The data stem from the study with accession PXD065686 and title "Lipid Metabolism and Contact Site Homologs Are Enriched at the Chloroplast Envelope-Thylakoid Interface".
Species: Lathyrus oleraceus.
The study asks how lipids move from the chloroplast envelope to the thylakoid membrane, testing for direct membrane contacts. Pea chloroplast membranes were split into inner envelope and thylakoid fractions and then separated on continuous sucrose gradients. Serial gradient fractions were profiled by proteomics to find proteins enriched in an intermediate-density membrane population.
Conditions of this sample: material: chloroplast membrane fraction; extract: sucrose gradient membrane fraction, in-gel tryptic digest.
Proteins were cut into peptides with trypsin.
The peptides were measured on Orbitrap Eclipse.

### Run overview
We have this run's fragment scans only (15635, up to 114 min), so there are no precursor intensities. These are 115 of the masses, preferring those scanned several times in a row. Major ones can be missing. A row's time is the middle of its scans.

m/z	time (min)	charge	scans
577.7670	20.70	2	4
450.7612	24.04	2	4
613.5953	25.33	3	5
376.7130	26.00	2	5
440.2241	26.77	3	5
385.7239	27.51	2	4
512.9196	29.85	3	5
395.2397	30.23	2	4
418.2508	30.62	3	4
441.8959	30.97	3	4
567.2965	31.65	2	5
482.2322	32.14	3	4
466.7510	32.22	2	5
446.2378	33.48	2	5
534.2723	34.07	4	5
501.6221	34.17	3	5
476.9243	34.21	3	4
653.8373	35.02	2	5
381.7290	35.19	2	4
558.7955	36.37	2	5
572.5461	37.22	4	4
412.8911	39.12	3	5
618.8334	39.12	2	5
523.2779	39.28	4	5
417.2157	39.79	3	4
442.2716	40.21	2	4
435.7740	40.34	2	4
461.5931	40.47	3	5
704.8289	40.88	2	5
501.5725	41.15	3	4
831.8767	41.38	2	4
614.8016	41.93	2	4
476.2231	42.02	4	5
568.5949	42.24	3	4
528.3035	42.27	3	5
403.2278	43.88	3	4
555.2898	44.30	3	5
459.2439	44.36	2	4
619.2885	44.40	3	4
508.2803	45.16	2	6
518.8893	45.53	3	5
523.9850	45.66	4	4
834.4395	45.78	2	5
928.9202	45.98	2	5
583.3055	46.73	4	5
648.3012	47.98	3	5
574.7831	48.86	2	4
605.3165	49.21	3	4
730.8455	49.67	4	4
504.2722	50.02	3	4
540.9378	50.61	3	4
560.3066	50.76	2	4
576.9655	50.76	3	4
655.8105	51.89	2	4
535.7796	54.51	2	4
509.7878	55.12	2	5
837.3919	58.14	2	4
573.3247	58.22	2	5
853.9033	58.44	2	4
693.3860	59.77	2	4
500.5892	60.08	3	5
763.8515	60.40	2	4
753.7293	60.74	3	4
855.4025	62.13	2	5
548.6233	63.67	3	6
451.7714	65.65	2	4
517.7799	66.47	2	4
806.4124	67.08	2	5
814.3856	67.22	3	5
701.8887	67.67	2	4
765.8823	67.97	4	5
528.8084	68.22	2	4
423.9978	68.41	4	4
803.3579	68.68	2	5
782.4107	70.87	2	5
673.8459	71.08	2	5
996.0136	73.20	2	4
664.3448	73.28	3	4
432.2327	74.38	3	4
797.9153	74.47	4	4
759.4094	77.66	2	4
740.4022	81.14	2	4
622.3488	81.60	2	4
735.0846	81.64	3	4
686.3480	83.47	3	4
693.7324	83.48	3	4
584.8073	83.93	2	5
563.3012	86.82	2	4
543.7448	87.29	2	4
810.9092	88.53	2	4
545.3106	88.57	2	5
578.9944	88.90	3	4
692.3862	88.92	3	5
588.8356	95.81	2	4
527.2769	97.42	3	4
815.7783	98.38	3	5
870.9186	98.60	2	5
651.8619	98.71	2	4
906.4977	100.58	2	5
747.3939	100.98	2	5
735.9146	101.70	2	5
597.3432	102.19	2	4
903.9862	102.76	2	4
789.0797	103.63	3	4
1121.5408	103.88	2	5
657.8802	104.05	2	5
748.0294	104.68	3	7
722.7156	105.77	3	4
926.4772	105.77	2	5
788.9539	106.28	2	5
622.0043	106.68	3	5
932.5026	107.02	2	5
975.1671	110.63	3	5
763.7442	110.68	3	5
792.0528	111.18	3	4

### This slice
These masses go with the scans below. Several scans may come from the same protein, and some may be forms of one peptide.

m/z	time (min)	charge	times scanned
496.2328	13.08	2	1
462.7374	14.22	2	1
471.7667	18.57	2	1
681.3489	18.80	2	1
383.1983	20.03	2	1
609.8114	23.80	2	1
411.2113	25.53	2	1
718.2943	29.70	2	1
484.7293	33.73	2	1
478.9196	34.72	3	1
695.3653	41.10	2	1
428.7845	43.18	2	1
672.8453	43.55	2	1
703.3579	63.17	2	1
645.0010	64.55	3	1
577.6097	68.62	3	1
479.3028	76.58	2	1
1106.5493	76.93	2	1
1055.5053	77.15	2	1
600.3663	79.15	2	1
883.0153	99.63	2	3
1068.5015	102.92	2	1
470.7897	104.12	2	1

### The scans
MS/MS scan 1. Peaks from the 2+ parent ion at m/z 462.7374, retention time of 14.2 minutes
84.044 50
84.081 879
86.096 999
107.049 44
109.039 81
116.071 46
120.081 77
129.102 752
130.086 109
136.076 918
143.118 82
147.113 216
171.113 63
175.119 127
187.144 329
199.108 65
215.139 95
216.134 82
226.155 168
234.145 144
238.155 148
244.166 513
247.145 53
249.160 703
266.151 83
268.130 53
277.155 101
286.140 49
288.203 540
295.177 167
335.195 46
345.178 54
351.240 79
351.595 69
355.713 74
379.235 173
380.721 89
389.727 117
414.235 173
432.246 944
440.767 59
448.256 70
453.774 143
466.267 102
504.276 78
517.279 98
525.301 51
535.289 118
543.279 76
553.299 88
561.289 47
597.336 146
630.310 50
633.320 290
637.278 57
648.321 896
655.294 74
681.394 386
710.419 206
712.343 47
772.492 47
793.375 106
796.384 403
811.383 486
Ion assignments: 147.11 = y1 +K | 234.15 = y2 +S | 335.20 = y3 +T | 432.25 = y4 +P | 561.29 = y5 +E | 648.32 = y6 +S | 811.38 = y7 +Y | 277.16 = b2 +IY | 129.10 = y1-H2O | 130.09 = y1-NH3 | 216.13 = y2-H2O | 414.24 = y4-H2O | 543.28 = y5-H2O | 630.31 = y6-H2O | 793.38 = y7-H2O | 249.16 = a2 | 171.11 = internal PT-CO | 199.11 = internal PT | 268.13 = internal PTS-H2O | 286.14 = internal PTS | 84.04 = immonium E-H2O | 84.08 = immonium K-NH3 | 86.10 = immonium L/I | 136.08 = immonium Y
Top candidate: IYSEPTSK
Confidence: secure, 99%
Source protein: Uncharacterized protein (KIW84_051591, A0A9D4WMH7)

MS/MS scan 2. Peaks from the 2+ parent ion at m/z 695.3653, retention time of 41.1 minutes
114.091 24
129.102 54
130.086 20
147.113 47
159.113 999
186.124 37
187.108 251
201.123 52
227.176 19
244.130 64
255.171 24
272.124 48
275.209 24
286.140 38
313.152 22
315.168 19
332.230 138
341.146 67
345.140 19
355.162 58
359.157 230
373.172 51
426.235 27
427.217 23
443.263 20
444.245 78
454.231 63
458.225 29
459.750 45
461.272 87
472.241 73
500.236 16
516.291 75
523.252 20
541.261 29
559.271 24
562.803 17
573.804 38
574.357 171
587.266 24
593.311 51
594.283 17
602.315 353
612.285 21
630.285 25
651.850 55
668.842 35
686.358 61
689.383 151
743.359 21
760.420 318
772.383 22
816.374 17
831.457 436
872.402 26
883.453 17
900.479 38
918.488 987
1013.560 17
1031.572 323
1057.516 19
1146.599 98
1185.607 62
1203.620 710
Ion assignments: 147.11 = y1 +K | 275.21 = y2 +K | 332.23 = y3 +G | 461.27 = y4 +E | 574.36 = y5 +L | 689.38 = y6 +D | 760.42 = y7 +A | 831.46 = y8 +A | 918.49 = y9 +S | 459.75 = y9²⁺ | 1031.57 = y10 +L | 516.29 = y10²⁺ | 1146.60 = y11 +D | 573.80 = y11²⁺ | 1203.62 = y12 +G | 602.32 = y12²⁺ | 651.85 = y13²⁺ +V | 187.11 = b2 +SV | 244.13 = b3 +G | 359.16 = b4 +D | 472.24 = b5 +L | 559.27 = b6 +S | 816.37 = b9 +AAD | 129.10 = y1-H2O | 130.09 = y1-NH3 | 443.26 = y4-H2O | 444.25 = y4-NH3 | 900.48 = y9-H2O | 1013.56 = y10-H2O | 1185.61 = y12-H2O | 593.31 = y12-H2O²⁺ | 341.15 = b4-H2O | 454.23 = b5-H2O | 541.26 = b6-H2O | 159.11 = a2 | 686.36 = prec-H2O²⁺ | 186.12 = internal GK | 201.12 = internal LS | 272.12 = internal VGD | 286.14 = internal GDL | 315.17 = internal EGK | 345.14 = internal SAAD | 373.17 = internal GDLS
Top candidate: SVGDLSAADLEGKK
Confidence: secure, 99%
Source protein: Phosphoglycerate kinase (KIW84_010283, A0A9D5B9J8)

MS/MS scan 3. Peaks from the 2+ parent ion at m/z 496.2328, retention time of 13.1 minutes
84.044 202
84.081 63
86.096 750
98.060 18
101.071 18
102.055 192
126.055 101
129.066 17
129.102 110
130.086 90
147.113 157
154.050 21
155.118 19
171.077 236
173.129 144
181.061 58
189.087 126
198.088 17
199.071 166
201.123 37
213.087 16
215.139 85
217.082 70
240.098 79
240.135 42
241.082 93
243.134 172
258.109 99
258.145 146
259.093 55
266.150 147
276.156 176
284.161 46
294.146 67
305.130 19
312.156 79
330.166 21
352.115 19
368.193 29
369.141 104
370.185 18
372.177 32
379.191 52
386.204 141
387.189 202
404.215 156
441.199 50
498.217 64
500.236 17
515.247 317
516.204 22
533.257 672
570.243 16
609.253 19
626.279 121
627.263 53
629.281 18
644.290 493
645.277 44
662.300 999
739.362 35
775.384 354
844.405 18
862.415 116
Ion assignments: 147.11 = y1 +K | 276.16 = y2 +E | 404.22 = y3 +Q | 533.26 = y4 +E | 662.30 = y5 +E | 775.38 = y6 +L | 862.42 = y7 +S | 217.08 = b2 +ES | 330.17 = b3 +L | 129.10 = y1-H2O | 130.09 = y1-NH3 | 258.15 = y2-H2O | 386.20 = y3-H2O | 387.19 = y3-NH3 | 515.25 = y4-H2O | 644.29 = y5-H2O | 645.28 = y5-NH3 | 379.19 = y6-H2O²⁺ | 844.41 = y7-H2O | 199.07 = b2-H2O | 312.16 = b3-H2O | 441.20 = b4-H2O | 570.24 = b5-H2O | 102.06 = a1 | 189.09 = a2 | 173.13 = internal SL-CO | 201.12 = internal SL | 215.14 = internal LE-CO | 240.10 = internal EQ-H2O | 241.08 = internal EE-H2O | 243.13 = internal LE | 258.11 = internal EQ | 259.09 = internal EE | 372.18 = internal LEE | 500.24 = internal LEEQ | 84.04 = immonium E-H2O | 84.08 = immonium K-NH3 | 86.10 = immonium L/I | 101.07 = immonium Q
Top candidate: ESLEEQEK
Confidence: secure, 99%
Source protein: peptide-methionine (S)-S-oxide reductase (KIW84_020300, A0A9D4Y6R3)

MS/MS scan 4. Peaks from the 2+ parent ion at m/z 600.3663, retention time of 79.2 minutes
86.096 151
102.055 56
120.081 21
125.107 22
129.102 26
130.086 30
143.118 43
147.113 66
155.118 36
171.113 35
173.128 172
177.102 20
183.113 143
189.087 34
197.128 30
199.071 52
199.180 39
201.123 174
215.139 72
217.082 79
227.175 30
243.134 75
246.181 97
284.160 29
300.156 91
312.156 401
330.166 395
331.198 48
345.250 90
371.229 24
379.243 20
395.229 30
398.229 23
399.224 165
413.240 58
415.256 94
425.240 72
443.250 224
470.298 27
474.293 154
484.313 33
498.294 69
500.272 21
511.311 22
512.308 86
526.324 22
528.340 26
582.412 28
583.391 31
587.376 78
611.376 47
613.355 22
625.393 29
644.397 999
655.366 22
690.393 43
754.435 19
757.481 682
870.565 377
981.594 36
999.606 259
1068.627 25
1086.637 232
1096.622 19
Ion assignments: 147.11 = y1 +K | 246.18 = y2 +V | 345.25 = y3 +V | 474.29 = y4 +E | 587.38 = y5 +I | 644.40 = y6 +G | 757.48 = y7 +I | 379.24 = y7²⁺ | 870.57 = y8 +L | 999.61 = y9 +E | 1086.64 = y10 +S | 201.12 = b2 +LS | 330.17 = b3 +E | 443.25 = b4 +L | 613.36 = b6 +IG | 129.10 = y1-H2O | 130.09 = y1-NH3 | 981.59 = y9-H2O | 1068.63 = y10-H2O | 183.11 = b2-H2O | 312.16 = b3-H2O | 425.24 = b4-H2O | 173.13 = a2 | 415.26 = a4 | 143.12 = internal IG-CO | 171.11 = internal IG | 189.09 = internal SE-CO | 199.07 = internal SE-H2O | 199.18 = internal LI-CO | 215.14 = internal EL-CO | 217.08 = internal SE | 227.18 = internal LI | 243.13 = internal EL | 300.16 = internal GIE | 399.22 = internal GIEV | 413.24 = internal ELIG | 86.10 = immonium L/I | 102.06 = immonium E
Top candidate: LSELIGIEVVK
Confidence: secure, 99%
Source protein: Phosphoglycerate kinase (KIW84_010283, A0A9D5B9J8)

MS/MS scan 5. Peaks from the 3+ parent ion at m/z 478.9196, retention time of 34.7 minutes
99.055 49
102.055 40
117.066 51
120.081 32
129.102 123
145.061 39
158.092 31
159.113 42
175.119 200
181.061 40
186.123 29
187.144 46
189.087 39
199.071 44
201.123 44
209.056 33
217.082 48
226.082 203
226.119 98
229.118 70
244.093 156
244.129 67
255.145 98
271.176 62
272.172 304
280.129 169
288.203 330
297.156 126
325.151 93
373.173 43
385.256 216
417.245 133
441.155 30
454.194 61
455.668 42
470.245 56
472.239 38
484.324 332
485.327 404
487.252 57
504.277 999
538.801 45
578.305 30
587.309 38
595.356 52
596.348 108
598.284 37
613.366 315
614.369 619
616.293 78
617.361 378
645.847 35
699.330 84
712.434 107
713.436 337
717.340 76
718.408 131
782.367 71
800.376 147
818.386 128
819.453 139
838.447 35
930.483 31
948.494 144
Ion assignments: 175.12 = y1 +R | 288.20 = y2 +L | 417.25 = y3 +E | 504.28 = y4 +S | 617.36 = y5 +L | 718.41 = y6 +T | 819.45 = y7 +T | 948.49 = y8 +E | 538.80 = y9²⁺ +K | 645.85 = y11²⁺ +VD | 145.06 = b2 +GS | 244.13 = b3 +V | 487.25 = b5 +DK | 616.29 = b6 +E | 717.34 = b7 +T | 818.39 = b8 +T | 158.09 = y1-NH3 | 271.18 = y2-NH3 | 930.48 = y8-H2O | 587.31 = y10-H2O²⁺ | 226.12 = b3-H2O | 598.28 = b6-H2O | 699.33 = b7-H2O | 800.38 = b8-H2O | 117.07 = a2 | 189.09 = internal SE-CO | 199.07 = internal SE-H2O | 201.12 = internal LS | 217.08 = internal SE | 373.17 = internal DKE | 472.24 = internal VDKE | 102.06 = immonium E
Top candidate: GSVDKETTLSELR
Confidence: secure, 99%
Source protein: Divinyl chlorophyllide a 8-vinyl-reductase, chloroplastic (KIW84_015046, A0A9D5H074)
Probable co-eluting peptide: ENVEVIPR, charge 2, m/z 478.26; its peaks: 244.09 = b2 | 272.17 = y2 | 385.26 = y3 | 484.32 = y4 | 613.37 = y5 | 712.43 = y6

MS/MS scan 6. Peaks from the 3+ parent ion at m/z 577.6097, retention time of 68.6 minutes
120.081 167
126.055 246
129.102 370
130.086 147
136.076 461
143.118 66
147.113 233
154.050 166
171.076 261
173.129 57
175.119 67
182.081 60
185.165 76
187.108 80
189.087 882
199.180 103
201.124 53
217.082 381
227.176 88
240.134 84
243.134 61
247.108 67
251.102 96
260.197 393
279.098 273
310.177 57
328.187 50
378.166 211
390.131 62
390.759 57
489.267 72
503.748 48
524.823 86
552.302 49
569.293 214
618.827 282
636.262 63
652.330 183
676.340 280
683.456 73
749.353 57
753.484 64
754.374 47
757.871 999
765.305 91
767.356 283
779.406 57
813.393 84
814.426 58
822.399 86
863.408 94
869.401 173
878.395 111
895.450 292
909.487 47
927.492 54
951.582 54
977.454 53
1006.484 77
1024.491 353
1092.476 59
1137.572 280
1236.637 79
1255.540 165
Ion assignments: 147.11 = y1 +K | 260.20 = y2 +L | 489.27 = y4 +ND | 652.33 = y5 +Y | 767.36 = y6 +D | 895.45 = y7 +K | 1024.49 = y8 +E | 1137.57 = y9 +L | 569.29 = y9²⁺ | 1236.64 = y10 +V | 618.83 = y10²⁺ | 676.34 = y11²⁺ +D | 757.87 = y12²⁺ +Y | 822.40 = y13²⁺ +E | 217.08 = b2 +SE | 129.10 = y1-H2O | 130.09 = y1-NH3 | 749.35 = y6-H2O | 1006.48 = y8-H2O | 503.75 = y8-H2O²⁺ | 813.39 = y13-H2O²⁺ | 189.09 = a2 | 243.13 = internal LE | 251.10 = internal YD-CO | 279.10 = internal YD | 328.19 = internal DVL | 378.17 = internal YDV | 136.08 = immonium Y
Top candidate: SEYDVLEKDYNDLK
Confidence: secure, 99%
Source protein: MAR-binding filament-like protein 1-1 (KIW84_074473, A0A9D4ZZZ5)

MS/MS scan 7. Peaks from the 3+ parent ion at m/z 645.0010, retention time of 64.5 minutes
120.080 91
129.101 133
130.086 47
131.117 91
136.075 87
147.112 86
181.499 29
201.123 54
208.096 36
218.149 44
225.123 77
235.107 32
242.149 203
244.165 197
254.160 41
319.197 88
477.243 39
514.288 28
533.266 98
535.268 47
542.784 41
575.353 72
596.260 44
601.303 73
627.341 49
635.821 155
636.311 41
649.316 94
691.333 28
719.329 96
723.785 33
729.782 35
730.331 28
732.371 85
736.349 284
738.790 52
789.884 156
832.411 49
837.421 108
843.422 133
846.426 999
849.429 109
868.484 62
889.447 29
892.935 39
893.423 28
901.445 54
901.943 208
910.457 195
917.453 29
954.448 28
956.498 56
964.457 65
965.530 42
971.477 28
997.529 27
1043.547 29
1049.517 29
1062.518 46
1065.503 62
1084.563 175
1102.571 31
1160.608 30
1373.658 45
Ion assignments: 147.11 = y1 +K | 218.15 = y2 +A | 319.20 = y3 +T | 535.27 = y5 +TD | 649.32 = y6 +N | 736.35 = y7 +S | 849.43 = y8 +L | 964.46 = y9 +D | 1065.50 = y10 +T | 732.37 = y13²⁺ +RLE | 789.88 = y14²⁺ +D | 846.43 = y15²⁺ +I | 910.46 = y16²⁺ +Q | 242.15 = b2 +LQ | 868.48 = b7 | 1084.56 = b9 +TD | 542.78 = b9²⁺ | 129.10 = y1-H2O | 130.09 = y1-NH3 | 201.12 = y2-NH3 | 832.41 = y8-NH3 | 837.42 = y15-H2O²⁺ | 901.45 = y16-H2O²⁺ | 901.94 = y16-NH3²⁺ | 225.12 = b2-NH3
Top candidate: LQIDRLETDLSNTDTAK
Confidence: secure, 99%
Source protein: MAR-binding filament-like protein 1-1 (KIW84_074473, A0A9D4ZZZ5)

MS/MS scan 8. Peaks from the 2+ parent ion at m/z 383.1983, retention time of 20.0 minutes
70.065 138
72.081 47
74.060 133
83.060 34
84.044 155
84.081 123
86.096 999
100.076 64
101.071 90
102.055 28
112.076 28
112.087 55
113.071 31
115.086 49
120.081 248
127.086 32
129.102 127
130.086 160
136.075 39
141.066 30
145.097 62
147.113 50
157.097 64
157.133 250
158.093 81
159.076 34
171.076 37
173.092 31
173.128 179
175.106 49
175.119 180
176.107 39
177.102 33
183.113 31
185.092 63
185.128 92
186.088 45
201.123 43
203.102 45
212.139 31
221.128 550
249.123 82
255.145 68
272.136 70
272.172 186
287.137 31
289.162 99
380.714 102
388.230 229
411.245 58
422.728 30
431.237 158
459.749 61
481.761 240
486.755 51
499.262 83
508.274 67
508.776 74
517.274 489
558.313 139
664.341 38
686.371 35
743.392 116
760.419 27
Ion assignments: 175.12 = y1 +R | 289.16 = y3 +GG | 388.23 = y4 +V | 517.27 = y5 +E | 664.34 = y6 +F | 249.12 = b2 +TF | 158.09 = y1-NH3 | 272.14 = y3-NH3 | 499.26 = y5-H2O | 74.06 = a1 | 221.13 = a2 | 72.08 = immonium V | 84.04 = immonium E-H2O | 102.06 = immonium E | 112.09 = immonium R-NH3 | 120.08 = immonium F
Top candidate: TFEVGGR
Confidence: secure, 99%
Source protein: 4-hydroxy-tetrahydrodipicolinate reductase (KIW84_042735, A0A9D4XFA7)

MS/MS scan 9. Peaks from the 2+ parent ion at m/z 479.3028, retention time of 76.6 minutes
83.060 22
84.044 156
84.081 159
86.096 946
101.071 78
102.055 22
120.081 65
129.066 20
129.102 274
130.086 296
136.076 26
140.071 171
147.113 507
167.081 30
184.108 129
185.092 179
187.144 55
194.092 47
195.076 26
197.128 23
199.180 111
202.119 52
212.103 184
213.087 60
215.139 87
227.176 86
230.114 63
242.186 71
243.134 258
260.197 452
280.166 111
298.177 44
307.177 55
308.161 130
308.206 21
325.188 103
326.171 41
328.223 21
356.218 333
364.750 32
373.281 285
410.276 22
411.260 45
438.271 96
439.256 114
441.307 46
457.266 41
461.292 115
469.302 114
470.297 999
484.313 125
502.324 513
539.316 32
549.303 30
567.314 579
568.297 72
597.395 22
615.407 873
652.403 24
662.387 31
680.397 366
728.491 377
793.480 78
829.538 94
Ion assignments: 147.11 = y1 +K | 260.20 = y2 +L | 373.28 = y3 +I | 502.32 = y4 +E | 615.41 = y5 +L | 308.21 = y5²⁺ | 728.49 = y6 +I | 364.75 = y6²⁺ | 829.54 = y7 +T | 230.11 = b2 +QT | 129.10 = y1-H2O | 130.09 = y1-NH3 | 242.19 = y2-H2O | 484.31 = y4-H2O | 597.40 = y5-H2O | 212.10 = b2-H2O | 213.09 = b2-NH3 | 325.19 = b3-H2O | 326.17 = b3-NH3 | 438.27 = b4-H2O | 439.26 = b4-NH3 | 567.31 = b5-H2O | 568.30 = b5-NH3 | 680.40 = b6-H2O | 793.48 = b7-H2O | 101.07 = a1 | 202.12 = a2 | 470.30 = prec-H2O²⁺ | 187.14 = internal TI-CO | 197.13 = internal TI-H2O | 199.18 = internal IL-CO | 215.14 = internal TI | 227.18 = internal IL | 243.13 = internal LE | 328.22 = internal TIL | 356.22 = internal ILE | 457.27 = internal TILE | 469.30 = internal ILEI | 84.04 = immonium E-H2O | 84.08 = immonium K-NH3 | 86.10 = immonium L/I | 102.06 = immonium E
Top candidate: QTILEILK
Confidence: secure, 99%
Source protein: Sodium/metabolite cotransporter bass5 (KIW84_025278, A0A9D5BAI1)

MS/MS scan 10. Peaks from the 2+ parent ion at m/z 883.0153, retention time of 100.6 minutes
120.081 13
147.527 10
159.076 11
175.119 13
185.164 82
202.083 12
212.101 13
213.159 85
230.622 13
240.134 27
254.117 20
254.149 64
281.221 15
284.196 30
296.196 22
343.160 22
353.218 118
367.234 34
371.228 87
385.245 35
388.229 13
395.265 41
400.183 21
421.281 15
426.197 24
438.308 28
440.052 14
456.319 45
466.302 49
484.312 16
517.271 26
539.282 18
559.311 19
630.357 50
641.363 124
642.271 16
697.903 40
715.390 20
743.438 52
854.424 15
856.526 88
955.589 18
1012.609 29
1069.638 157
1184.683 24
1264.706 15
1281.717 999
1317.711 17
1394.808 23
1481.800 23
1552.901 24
Ion assignments: 175.12 = y1 +R | 388.23 = y3 +NV | 517.27 = y4 +E | 630.36 = y5 +L | 743.44 = y6 +L | 856.53 = y7 +L | 955.59 = y8 +V | 1012.61 = y9 +G | 1069.64 = y10 +G | 1281.72 = y12 +PN(deam) | 641.36 = y12²⁺ | 1394.81 = y13 +L | 697.90 = y13²⁺ | 213.16 = b2 +LV | 284.20 = b3 +A | 371.23 = b4 +S | 484.31 = b5 +L | 353.22 = b4-H2O | 466.30 = b5-H2O | 185.16 = a2 | 456.32 = a5 | 159.08 = internal AS | 343.16 = internal ENV | 426.20 = internal PN(deam)GGV | 539.28 = internal PN(deam)GGVL
Top candidate: LVASLPN(deam)GGVLLLENVR
Confidence: secure, 98%
Source protein: Phosphoglycerate kinase (KIW84_010283, A0A9D5B9J8)

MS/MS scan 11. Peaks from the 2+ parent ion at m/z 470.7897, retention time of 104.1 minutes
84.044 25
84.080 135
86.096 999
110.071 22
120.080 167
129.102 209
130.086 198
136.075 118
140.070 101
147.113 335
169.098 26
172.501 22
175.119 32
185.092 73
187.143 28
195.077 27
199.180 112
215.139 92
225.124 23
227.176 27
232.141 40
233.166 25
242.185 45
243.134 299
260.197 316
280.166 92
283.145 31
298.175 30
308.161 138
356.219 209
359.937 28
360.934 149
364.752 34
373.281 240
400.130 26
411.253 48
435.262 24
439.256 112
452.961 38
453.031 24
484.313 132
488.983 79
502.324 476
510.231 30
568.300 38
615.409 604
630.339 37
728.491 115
Against scan 9, the neutral mass is about 17.03 Da lighter. The peaks in common include that scan's y1, y2, y3, y4, y5, y6 and y6²⁺.
Ion assignments: 147.11 = y1 +K | 260.20 = y2 +L | 373.28 = y3 +I | 502.32 = y4 +E | 615.41 = y5 +L | 728.49 = y6 +I | 364.75 = y6²⁺ | 439.26 = b4 | 568.30 = b5 +E | 129.10 = y1-H2O | 130.09 = y1-NH3 | 242.19 = y2-H2O | 484.31 = y4-H2O | 195.08 = b2-H2O | 308.16 = b3-H2O | 84.04 = a1 | 185.09 = a2 | 298.18 = a3 | 187.14 = internal TI-CO | 199.18 = internal IL-CO | 215.14 = internal TI | 225.12 = internal LE-H2O | 227.18 = internal IL | 243.13 = internal LE | 356.22 = internal ILE | 84.08 = immonium K-NH3 | 86.10 = immonium L/I
Top candidate: (pyro)-QTILEILK
Confidence: secure, 99%
Source protein: Sodium/metabolite cotransporter bass5 (KIW84_025278, A0A9D5BAI1)

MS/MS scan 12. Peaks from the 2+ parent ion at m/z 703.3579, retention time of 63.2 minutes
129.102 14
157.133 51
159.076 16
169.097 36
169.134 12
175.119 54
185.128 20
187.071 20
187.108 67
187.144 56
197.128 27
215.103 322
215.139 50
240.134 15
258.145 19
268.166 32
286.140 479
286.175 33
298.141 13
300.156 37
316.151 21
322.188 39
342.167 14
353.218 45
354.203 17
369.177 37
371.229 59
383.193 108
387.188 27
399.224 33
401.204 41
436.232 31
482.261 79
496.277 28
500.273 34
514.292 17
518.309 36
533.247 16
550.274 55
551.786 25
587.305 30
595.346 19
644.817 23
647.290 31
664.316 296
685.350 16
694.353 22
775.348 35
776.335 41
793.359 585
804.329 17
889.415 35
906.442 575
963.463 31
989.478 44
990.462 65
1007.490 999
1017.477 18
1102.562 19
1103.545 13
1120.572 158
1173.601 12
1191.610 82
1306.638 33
Ion assignments: 175.12 = y1 +R | 322.19 = y2 +F | 436.23 = y3 +N | 550.27 = y4 +N | 664.32 = y5 +N | 793.36 = y6 +E | 906.44 = y7 +L | 1007.49 = y8 +T | 1120.57 = y9 +L | 1191.61 = y10 +A | 1306.64 = y11 +D | 215.10 = b2 +VD | 286.14 = b3 +A | 399.22 = b4 +L | 500.27 = b5 +T | 533.25 = y4-NH3 | 647.29 = y5-NH3 | 775.35 = y6-H2O | 776.34 = y6-NH3 | 889.42 = y7-NH3 | 989.48 = y8-H2O | 990.46 = y8-NH3 | 1102.56 = y9-H2O | 1103.55 = y9-NH3 | 551.79 = y9-H2O²⁺ | 1173.60 = y10-H2O | 587.31 = y10-H2O²⁺ | 644.82 = y11-H2O²⁺ | 482.26 = b5-H2O | 595.35 = b6-H2O | 187.11 = a2 | 258.15 = a3 | 371.23 = a4 | 694.35 = prec-H2O²⁺ | 157.13 = internal AL-CO | 159.08 = internal DA-CO | 185.13 = internal AL | 187.07 = internal DA | 187.14 = internal LT-CO | 197.13 = internal LT-H2O | 215.14 = internal LT | 268.17 = internal ALT-H2O | 286.18 = internal ALT | 300.16 = internal DAL | 401.20 = internal DALT
Top candidate: VDALTLENNNFR
Confidence: secure, 99%
Source protein: MAR-binding filament-like protein 1-1 (KIW84_074473, A0A9D4ZZZ5)

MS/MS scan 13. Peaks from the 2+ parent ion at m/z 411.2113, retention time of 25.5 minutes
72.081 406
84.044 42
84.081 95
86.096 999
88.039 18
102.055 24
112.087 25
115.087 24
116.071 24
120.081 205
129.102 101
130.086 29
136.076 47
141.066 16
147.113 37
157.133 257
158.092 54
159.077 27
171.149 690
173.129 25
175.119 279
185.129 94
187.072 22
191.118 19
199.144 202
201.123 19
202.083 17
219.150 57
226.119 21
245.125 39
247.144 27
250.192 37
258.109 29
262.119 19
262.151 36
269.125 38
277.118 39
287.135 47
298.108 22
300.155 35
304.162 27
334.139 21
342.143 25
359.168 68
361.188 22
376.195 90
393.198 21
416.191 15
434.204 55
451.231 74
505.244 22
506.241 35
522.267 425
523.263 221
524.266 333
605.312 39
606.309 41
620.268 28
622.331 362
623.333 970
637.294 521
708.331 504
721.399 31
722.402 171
Ion assignments: 175.12 = y1 +R | 304.16 = y2 +E | 451.23 = y3 +F | 522.27 = y4 +A | 637.29 = y5 +D | 708.33 = y6 +A | 185.13 = b2 +IA | 300.16 = b3 +D | 158.09 = y1-NH3 | 287.14 = y2-NH3 | 434.20 = y3-NH3 | 505.24 = y4-NH3 | 620.27 = y5-NH3 | 157.13 = a2 | 159.08 = internal AD-CO | 187.07 = internal AD | 258.11 = internal ADA | 277.12 = internal FE | 334.14 = internal DAF | 84.04 = immonium E-H2O | 86.10 = immonium L/I | 88.04 = immonium D | 102.06 = immonium E | 112.09 = immonium R-NH3 | 120.08 = immonium F
Top candidate: IADAFER
Confidence: secure, 99%
Source protein: Protein translocase subunit SecA, chloroplastic (SecA, Q41062)
Probable co-eluting peptide: VVVFNSR, charge 2, m/z 410.74; its peaks: 199.14 = b2 | 262.15 = y2 | 376.20 = y3 | 523.26 = y4 | 622.33 = y5 | 721.40 = y6

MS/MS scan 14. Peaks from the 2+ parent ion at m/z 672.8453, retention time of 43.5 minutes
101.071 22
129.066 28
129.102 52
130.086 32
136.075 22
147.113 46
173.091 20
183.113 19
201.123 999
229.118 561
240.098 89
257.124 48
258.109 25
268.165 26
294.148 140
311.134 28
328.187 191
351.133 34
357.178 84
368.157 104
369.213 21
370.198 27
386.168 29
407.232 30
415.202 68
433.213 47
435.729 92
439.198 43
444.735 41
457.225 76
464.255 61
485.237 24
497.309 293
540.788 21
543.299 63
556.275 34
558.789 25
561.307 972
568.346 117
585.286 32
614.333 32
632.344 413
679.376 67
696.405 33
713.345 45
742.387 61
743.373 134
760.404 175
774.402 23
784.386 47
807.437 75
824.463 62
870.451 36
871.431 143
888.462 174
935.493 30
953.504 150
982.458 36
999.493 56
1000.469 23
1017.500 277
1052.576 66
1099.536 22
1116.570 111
Ion assignments: 147.11 = y1 +K | 294.15 = y2 +M(ox) | 407.23 = y3 +L | 464.26 = y4 +G | 561.31 = y5 +P | 632.34 = y6 +A | 760.40 = y7 +Q | 888.46 = y8 +Q | 444.74 = y8²⁺ | 1017.50 = y9 +E | 1116.57 = y10 +V | 558.79 = y10²⁺ | 229.12 = b2 +DI | 328.19 = b3 +V | 457.23 = b4 +E | 585.29 = b5 +Q | 713.35 = b6 +Q | 784.39 = b7 +A | 129.10 = y1-H2O | 130.09 = y1-NH3 | 497.31 = y5-CH4SO | 568.35 = y6-CH4SO | 696.41 = y7-CH4SO | 743.37 = y7-NH3 | 824.46 = y8-CH4SO | 871.43 = y8-NH3 | 953.50 = y9-CH4SO | 999.49 = y9-H2O | 1000.47 = y9-NH3 | 1052.58 = y10-CH4SO | 1099.54 = y10-NH3 | 201.12 = a2 | 240.10 = internal EQ-H2O | 257.12 = internal QQ | 258.11 = internal EQ | 268.17 = internal PGL | 357.18 = internal VEQ | 368.16 = internal EQQ-H2O | 386.17 = internal EQQ | 415.20 = internal PGLM(ox) | 485.24 = internal VEQQ | 101.07 = immonium Q
Top candidate: DIVEQQAPGLM(ox)K
Confidence: secure, 99%
Source protein: Protein translocase subunit SecA, chloroplastic (SecA, Q41062)

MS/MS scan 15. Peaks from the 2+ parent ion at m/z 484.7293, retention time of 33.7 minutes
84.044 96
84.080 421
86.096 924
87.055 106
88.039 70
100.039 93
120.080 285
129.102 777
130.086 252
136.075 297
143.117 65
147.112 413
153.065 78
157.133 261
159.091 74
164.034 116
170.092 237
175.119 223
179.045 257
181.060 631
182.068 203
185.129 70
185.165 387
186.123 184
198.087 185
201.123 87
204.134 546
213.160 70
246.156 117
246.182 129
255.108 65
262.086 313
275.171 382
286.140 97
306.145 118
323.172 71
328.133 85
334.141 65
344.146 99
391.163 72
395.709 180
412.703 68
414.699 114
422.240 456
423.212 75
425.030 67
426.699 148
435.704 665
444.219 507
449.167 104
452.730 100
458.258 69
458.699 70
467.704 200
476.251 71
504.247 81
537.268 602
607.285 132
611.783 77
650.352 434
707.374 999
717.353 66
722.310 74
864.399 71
Ion assignments: 147.11 = y1 +K | 204.13 = y2 +G | 275.17 = y3 +A | 422.24 = y4 +F | 537.27 = y5 +D | 650.35 = y6 +L | 707.37 = y7 +G | 262.09 = b2 +NM(ox) | 129.10 = y1-H2O | 130.09 = y1-NH3 | 186.12 = y2-H2O | 198.09 = b2-CH4SO | 255.11 = b3-CH4SO | 87.06 = a1 | 452.73 = prec-CH4SO²⁺ | 286.14 = internal GLD | 334.14 = internal DFA | 391.16 = internal DFAG | 84.08 = immonium K-NH3 | 86.10 = immonium L/I | 88.04 = immonium D | 120.08 = immonium F
Top candidate: NM(ox)GLDFAGK
Confidence: secure, 99%
Source protein: Uncharacterized protein (KIW84_051591, A0A9D4WMH7)

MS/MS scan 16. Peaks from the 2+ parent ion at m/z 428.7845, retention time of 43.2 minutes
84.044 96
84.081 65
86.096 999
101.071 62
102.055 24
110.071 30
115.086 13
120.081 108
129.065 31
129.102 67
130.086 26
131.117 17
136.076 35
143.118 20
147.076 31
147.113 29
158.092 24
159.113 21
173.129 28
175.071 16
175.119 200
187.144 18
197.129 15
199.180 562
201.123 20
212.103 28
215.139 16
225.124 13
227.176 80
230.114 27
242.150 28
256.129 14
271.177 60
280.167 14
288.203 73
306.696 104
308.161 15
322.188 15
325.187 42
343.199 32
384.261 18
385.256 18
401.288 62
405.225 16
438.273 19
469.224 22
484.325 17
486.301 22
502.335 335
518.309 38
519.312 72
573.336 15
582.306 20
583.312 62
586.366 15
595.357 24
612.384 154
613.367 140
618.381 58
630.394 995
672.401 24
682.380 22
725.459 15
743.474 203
Ion assignments: 175.12 = y1 +R | 288.20 = y2 +I | 401.29 = y3 +I | 502.34 = y4 +T | 630.39 = y5 +Q | 743.47 = y6 +I | 227.18 = b2 +II | 158.09 = y1-NH3 | 271.18 = y2-NH3 | 384.26 = y3-NH3 | 484.33 = y4-H2O | 612.38 = y5-H2O | 613.37 = y5-NH3 | 306.70 = y5-H2O²⁺ | 438.27 = b4-H2O | 199.18 = a2 | 187.14 = internal TI-CO | 197.13 = internal TI-H2O | 212.10 = internal QT-H2O | 215.14 = internal TI | 230.11 = internal QT | 242.15 = internal IQ | 325.19 = internal IQT-H2O | 343.20 = internal IQT | 84.04 = immonium Q-NH3 | 86.10 = immonium L/I | 101.07 = immonium Q
Top candidate: IIQTIIR
Confidence: secure, 99%
Source protein: non-specific serine/threonine protein kinase (KIW84_022900, A0A9D5B780)

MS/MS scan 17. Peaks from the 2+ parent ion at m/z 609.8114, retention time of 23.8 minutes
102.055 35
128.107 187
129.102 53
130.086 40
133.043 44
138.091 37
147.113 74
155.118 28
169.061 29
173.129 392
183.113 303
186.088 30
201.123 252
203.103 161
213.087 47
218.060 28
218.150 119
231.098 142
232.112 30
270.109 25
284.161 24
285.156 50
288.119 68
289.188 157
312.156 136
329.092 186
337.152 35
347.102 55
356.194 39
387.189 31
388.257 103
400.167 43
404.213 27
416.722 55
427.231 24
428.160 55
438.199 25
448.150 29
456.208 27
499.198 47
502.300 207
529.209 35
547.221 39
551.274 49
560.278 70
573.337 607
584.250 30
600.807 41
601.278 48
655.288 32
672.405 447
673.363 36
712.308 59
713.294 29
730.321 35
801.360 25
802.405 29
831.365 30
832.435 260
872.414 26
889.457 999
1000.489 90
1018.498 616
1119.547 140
Ion assignments: 147.11 = y1 +K | 218.15 = y2 +A | 289.19 = y3 +A | 388.26 = y4 +V | 502.30 = y5 +N | 573.34 = y6 +A | 672.41 = y7 +V | 832.44 = y8 +C(cam) | 416.72 = y8²⁺ | 889.46 = y9 +G | 1018.50 = y10 +E | 1119.55 = y11 +T | 560.28 = y11²⁺ | 201.12 = b2 +VT | 387.19 = b4 +EG | 547.22 = b5 +C(cam) | 831.37 = b8 +VAN | 129.10 = y1-H2O | 130.09 = y1-NH3 | 1000.49 = y10-H2O | 551.27 = y11-H2O²⁺ | 183.11 = b2-H2O | 312.16 = b3-H2O | 529.21 = b5-H2O | 173.13 = a2 | 600.81 = prec-H2O²⁺ | 186.09 = internal AN | 203.10 = internal TE-CO | 213.09 = internal TE-H2O | 218.06 = internal GC(cam) | 231.10 = internal TE | 270.11 = internal TEG-H2O | 285.16 = internal VAN | 288.12 = internal TEG | 329.09 = internal EGC(cam)-H2O | 347.10 = internal EGC(cam) | 356.19 = internal ANVA | 448.15 = internal TEGC(cam) | 102.06 = immonium E | 133.04 = immonium C(cam)
Top candidate: VTEGC(cam)VANVAAK
Confidence: secure, 99%
Source protein: Cysteine synthase (KIW84_032860, A0A9D5B2F3)

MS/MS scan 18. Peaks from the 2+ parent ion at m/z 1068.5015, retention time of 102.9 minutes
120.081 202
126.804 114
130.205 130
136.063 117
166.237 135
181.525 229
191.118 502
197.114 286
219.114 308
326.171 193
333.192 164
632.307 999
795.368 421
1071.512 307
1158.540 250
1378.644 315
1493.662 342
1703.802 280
Ion assignments: 333.19 = y2 +WK | 632.31 = y5 +PSD | 795.37 = y6 +Y | 1071.51 = y8 +YI | 1158.54 = y9 +S | 1378.64 = y11 +GY | 1493.66 = y12 +D | 1703.80 = y14 +PI | 219.11 = b2 +AF | 191.12 = a2 | 326.17 = internal DPI | 120.08 = immonium F
Top candidate: AFVDPIDGYSYIYPSDWK
Confidence: secure, 99%
Source protein: PsbP C-terminal domain-containing protein (KIW84_066365, A0A9D4WJD8)

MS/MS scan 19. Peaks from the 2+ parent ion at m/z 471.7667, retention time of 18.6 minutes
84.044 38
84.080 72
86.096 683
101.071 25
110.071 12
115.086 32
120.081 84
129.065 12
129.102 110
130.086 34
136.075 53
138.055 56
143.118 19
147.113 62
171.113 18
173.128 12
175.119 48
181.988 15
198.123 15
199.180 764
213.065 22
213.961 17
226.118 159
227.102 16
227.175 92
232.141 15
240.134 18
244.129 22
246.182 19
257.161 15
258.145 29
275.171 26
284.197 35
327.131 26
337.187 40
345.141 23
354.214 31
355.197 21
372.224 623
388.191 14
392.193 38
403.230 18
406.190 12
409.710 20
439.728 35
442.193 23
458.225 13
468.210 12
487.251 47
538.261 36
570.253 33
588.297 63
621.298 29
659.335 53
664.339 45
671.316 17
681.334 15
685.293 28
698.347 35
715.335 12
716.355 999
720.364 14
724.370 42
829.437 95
Ion assignments: 147.11 = y1 +K | 275.17 = y2 +Q | 372.22 = y3 +P | 487.25 = y4 +D | 244.13 = y4²⁺ | 588.30 = y5 +T | 659.34 = y6 +A | 716.36 = y7 +G | 829.44 = y8 +I | 227.18 = b2 +LI | 284.20 = b3 +G | 129.10 = y1-H2O | 130.09 = y1-NH3 | 257.16 = y2-H2O | 258.15 = y2-NH3 | 354.21 = y3-H2O | 355.20 = y3-NH3 | 698.35 = y7-H2O | 199.18 = a2 | 129.07 = internal GA | 143.12 = internal IG-CO | 171.11 = internal IG | 198.12 = internal PQ-CO | 226.12 = internal PQ | 345.14 = internal GATD | 442.19 = internal TDPQ | 84.04 = immonium Q-NH3 | 84.08 = immonium K-NH3 | 86.10 = immonium L/I | 101.07 = immonium Q
Top candidate: LIGATDPQK
Confidence: secure, 99%
Source protein: Nucleoside diphosphate kinase (ndpk, Q9SP13)

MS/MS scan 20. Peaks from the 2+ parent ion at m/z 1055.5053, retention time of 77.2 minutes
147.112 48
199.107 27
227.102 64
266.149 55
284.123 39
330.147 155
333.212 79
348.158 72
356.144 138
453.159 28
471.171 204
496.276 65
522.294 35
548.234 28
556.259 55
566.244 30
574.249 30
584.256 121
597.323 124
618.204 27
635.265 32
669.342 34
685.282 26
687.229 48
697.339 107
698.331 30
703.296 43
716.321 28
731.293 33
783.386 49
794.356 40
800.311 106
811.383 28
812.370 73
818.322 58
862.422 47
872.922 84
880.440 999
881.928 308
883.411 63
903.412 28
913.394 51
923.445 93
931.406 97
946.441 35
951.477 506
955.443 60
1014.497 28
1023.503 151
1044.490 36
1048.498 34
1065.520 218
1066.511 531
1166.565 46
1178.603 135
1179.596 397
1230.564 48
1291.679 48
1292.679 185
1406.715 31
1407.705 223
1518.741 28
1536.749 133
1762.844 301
Ion assignments: no ion series assigned
Top candidate: unidentified
Several fragments fit a peptide of similar m/z: ISM(ox)PEEDLLNAPGETYSVK, charge 2, m/z 1055.01; its peaks: 147.11 = y1 | 333.21 = y3 | 348.16 = b3 | 496.28 = y4 | 597.32 = y5 | 703.30 = b6 | 783.39 = y7 | 818.32 = b7 | 880.44 = y8 | 931.41 = b8 | 951.48 = y9 | 1044.49 = b9 | 1065.52 = y10 | 1178.60 = y11 | 1406.72 = y13

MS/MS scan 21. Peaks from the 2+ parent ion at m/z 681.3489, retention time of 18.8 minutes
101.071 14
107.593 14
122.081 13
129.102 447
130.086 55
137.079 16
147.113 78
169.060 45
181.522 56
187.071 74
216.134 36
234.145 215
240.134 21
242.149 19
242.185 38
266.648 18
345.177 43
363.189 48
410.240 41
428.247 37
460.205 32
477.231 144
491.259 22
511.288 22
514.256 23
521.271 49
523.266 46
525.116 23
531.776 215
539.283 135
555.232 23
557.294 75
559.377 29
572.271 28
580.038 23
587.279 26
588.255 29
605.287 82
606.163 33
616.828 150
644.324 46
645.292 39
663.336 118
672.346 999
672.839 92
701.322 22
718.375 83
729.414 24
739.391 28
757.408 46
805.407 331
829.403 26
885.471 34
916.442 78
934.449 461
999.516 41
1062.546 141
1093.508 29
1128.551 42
Ion assignments: 147.11 = y1 +K | 234.15 = y2 +S | 363.19 = y3 +E | 477.23 = y4 +N | 605.29 = y5 +Q | 718.38 = y6 +L | 805.41 = y7 +S | 934.45 = y8 +E | 1062.55 = y9 +K | 531.78 = y9²⁺ | 616.83 = y11²⁺ +GL | 187.07 = b2 +EG | 428.25 = b4 +LK | 557.29 = b5 +E | 644.32 = b6 +S | 757.41 = b7 +L | 885.47 = b8 +Q | 999.52 = b9 +N | 1128.55 = b10 +E | 129.10 = y1-H2O | 130.09 = y1-NH3 | 216.13 = y2-H2O | 345.18 = y3-H2O | 460.21 = y4-NH3 | 587.28 = y5-H2O | 588.26 = y5-NH3 | 916.44 = y8-H2O | 523.27 = y9-NH3²⁺ | 169.06 = b2-H2O | 410.24 = b4-H2O | 539.28 = b5-H2O | 739.39 = b7-H2O | 491.26 = b9-H2O²⁺ | 729.41 = a7 | 672.35 = prec-H2O²⁺ | 672.84 = prec-NH3²⁺ | 242.15 = internal LQ | 242.19 = internal LK | 101.07 = immonium Q
Top candidate: EGLKESLQNESK
Confidence: secure, 99%
Source protein: MAR-binding filament-like protein 1-1 (KIW84_074473, A0A9D4ZZZ5)

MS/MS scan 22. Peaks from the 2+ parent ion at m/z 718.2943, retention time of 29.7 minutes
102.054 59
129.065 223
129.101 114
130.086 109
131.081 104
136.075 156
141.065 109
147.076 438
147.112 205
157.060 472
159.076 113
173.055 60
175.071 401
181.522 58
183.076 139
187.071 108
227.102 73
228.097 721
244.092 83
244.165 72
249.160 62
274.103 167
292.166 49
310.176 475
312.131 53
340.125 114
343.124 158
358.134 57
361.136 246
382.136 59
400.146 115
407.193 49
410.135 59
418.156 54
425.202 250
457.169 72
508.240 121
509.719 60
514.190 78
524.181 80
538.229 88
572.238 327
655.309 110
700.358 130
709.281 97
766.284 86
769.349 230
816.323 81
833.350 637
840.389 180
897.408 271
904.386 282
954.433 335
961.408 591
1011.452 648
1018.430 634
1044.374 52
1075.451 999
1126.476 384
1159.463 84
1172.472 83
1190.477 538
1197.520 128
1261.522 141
Ion assignments: 147.11 = y1 +K | 310.18 = y2 +Y | 425.20 = y3 +D | 572.24 = y4 +M(ox) | 833.35 = y6 +NF | 904.39 = y7 +A | 961.41 = y8 +G | 1018.43 = y9 +G | 509.72 = y9²⁺ | 1075.45 = y10 +G | 538.23 = y10²⁺ | 1190.48 = y11 +D | 1261.52 = y12 +A | 175.07 = b2 +SS | 361.14 = b4 +AD | 418.16 = b5 +G | 129.10 = y1-H2O | 130.09 = y1-NH3 | 292.17 = y2-H2O | 407.19 = y3-H2O | 508.24 = y4-CH4SO | 655.31 = y5-CH4SO | 769.35 = y6-CH4SO | 816.32 = y6-NH3 | 840.39 = y7-CH4SO | 897.41 = y8-CH4SO | 954.43 = y9-CH4SO | 1011.45 = y10-CH4SO | 1126.48 = y11-CH4SO | 1172.47 = y11-H2O | 1197.52 = y12-CH4SO | 157.06 = b2-H2O | 228.10 = b3-H2O | 343.12 = b4-H2O | 400.15 = b5-H2O | 457.17 = b6-H2O | 514.19 = b7-H2O | 147.08 = a2 | 709.28 = prec-H2O²⁺ | 129.07 = internal GA | 131.08 = internal SA-CO | 141.07 = internal SA-H2O | 159.08 = internal SA | 173.06 = internal DG | 187.07 = internal AD | 244.09 = internal ADG | 274.10 = internal SAD | 410.14 = internal FM(ox)D | 524.18 = internal NFM(ox)D | 136.08 = immonium Y
Top candidate: SSADGGGANFM(ox)DYK
Confidence: secure, 99%
Source protein: Uncharacterized protein (KIW84_073526, A0A9D4ZVQ1)

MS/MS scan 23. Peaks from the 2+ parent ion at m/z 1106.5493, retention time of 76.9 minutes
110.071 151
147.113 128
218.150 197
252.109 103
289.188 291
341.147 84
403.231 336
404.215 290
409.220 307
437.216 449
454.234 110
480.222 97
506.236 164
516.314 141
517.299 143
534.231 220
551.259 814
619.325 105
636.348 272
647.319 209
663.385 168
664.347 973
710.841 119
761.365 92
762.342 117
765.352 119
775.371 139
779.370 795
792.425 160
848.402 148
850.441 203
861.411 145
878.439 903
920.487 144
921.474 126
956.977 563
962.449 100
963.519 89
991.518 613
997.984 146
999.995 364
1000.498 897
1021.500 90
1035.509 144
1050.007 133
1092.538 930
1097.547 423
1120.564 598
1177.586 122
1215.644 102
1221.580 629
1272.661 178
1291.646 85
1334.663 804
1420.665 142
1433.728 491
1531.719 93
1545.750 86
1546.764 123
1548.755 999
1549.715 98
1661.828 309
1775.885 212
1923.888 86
Ion assignments: no ion series assigned
Top candidate: no peptide assigned

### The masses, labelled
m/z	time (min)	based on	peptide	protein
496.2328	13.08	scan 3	ESLEEQEK	peptide-methionine (S)-S-oxide reductase (A0A9D4Y6R3)
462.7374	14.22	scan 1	IYSEPTSK	Uncharacterized protein (A0A9D4WMH7)
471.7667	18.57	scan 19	LIGATDPQK	ndpk
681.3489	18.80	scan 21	EGLKESLQNESK	MAR-binding filament-like protein 1-1 (A0A9D4ZZZ5)
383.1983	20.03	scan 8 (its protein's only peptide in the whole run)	TFEVGGR	4-hydroxy-tetrahydrodipicolinate reductase (A0A9D4XFA7) (rests on one peptide)
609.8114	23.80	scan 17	VTEGC(cam)VANVAAK	Cysteine synthase (A0A9D5B2F3)
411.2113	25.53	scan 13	IADAFER	SecA
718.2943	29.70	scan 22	SSADGGGANFM(ox)DYK	Uncharacterized protein (A0A9D4ZVQ1)
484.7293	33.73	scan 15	NM(ox)GLDFAGK	Uncharacterized protein (A0A9D4WMH7)
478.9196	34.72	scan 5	GSVDKETTLSELR	Divinyl chlorophyllide a 8-vinyl-reductase, chloroplastic (A0A9D5H074)
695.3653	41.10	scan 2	SVGDLSAADLEGKK	Phosphoglycerate kinase (A0A9D5B9J8)
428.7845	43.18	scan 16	IIQTIIR	non-specific serine/threonine protein kinase (A0A9D5B780)
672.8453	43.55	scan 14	DIVEQQAPGLM(ox)K	SecA
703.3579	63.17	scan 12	VDALTLENNNFR	MAR-binding filament-like protein 1-1 (A0A9D4ZZZ5)
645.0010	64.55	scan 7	LQIDRLETDLSNTDTAK	MAR-binding filament-like protein 1-1 (A0A9D4ZZZ5)
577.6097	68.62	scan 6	SEYDVLEKDYNDLK	MAR-binding filament-like protein 1-1 (A0A9D4ZZZ5)
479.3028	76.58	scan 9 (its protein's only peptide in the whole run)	QTILEILK	Sodium/metabolite cotransporter bass5 (A0A9D5BAI1) (rests on one peptide)
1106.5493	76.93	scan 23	unlabelled	-
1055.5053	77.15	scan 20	unlabelled	-
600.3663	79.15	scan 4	LSELIGIEVVK	Phosphoglycerate kinase (A0A9D5B9J8)
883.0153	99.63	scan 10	LVASLPN(deam)GGVLLLENVR	Phosphoglycerate kinase (A0A9D5B9J8)
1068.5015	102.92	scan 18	AFVDPIDGYSYIYPSDWK	PsbP C-terminal domain-containing protein (A0A9D4WJD8)
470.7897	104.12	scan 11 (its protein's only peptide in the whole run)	(pyro)-QTILEILK	Sodium/metabolite cotransporter bass5 (A0A9D5BAI1) (rests on one peptide)

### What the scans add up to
- Scans 1 and 15: 2 peptides of Uncharacterized protein (KIW84_051591, A0A9D4WMH7). These scans cover residues 244-252 and 472-479 of its 687 residues.
- Scans 2, 4 and 10: 3 peptides of Phosphoglycerate kinase (KIW84_010283, A0A9D5B9J8). These scans cover residues 80-93, 158-168 and 180-196 of its 480 residues.
- Scans 6, 7, 12 and 21: 4 peptides of MAR-binding filament-like protein 1-1 (KIW84_074473, A0A9D4ZZZ5). These scans cover residues 330-346, 444-469 and 519-530 of its 829 residues.
- Scans 13 and 14: 2 peptides of Protein translocase subunit SecA, chloroplastic (SecA, Q41062). These scans cover residues 304-310 and 887-898 of its 1011 residues.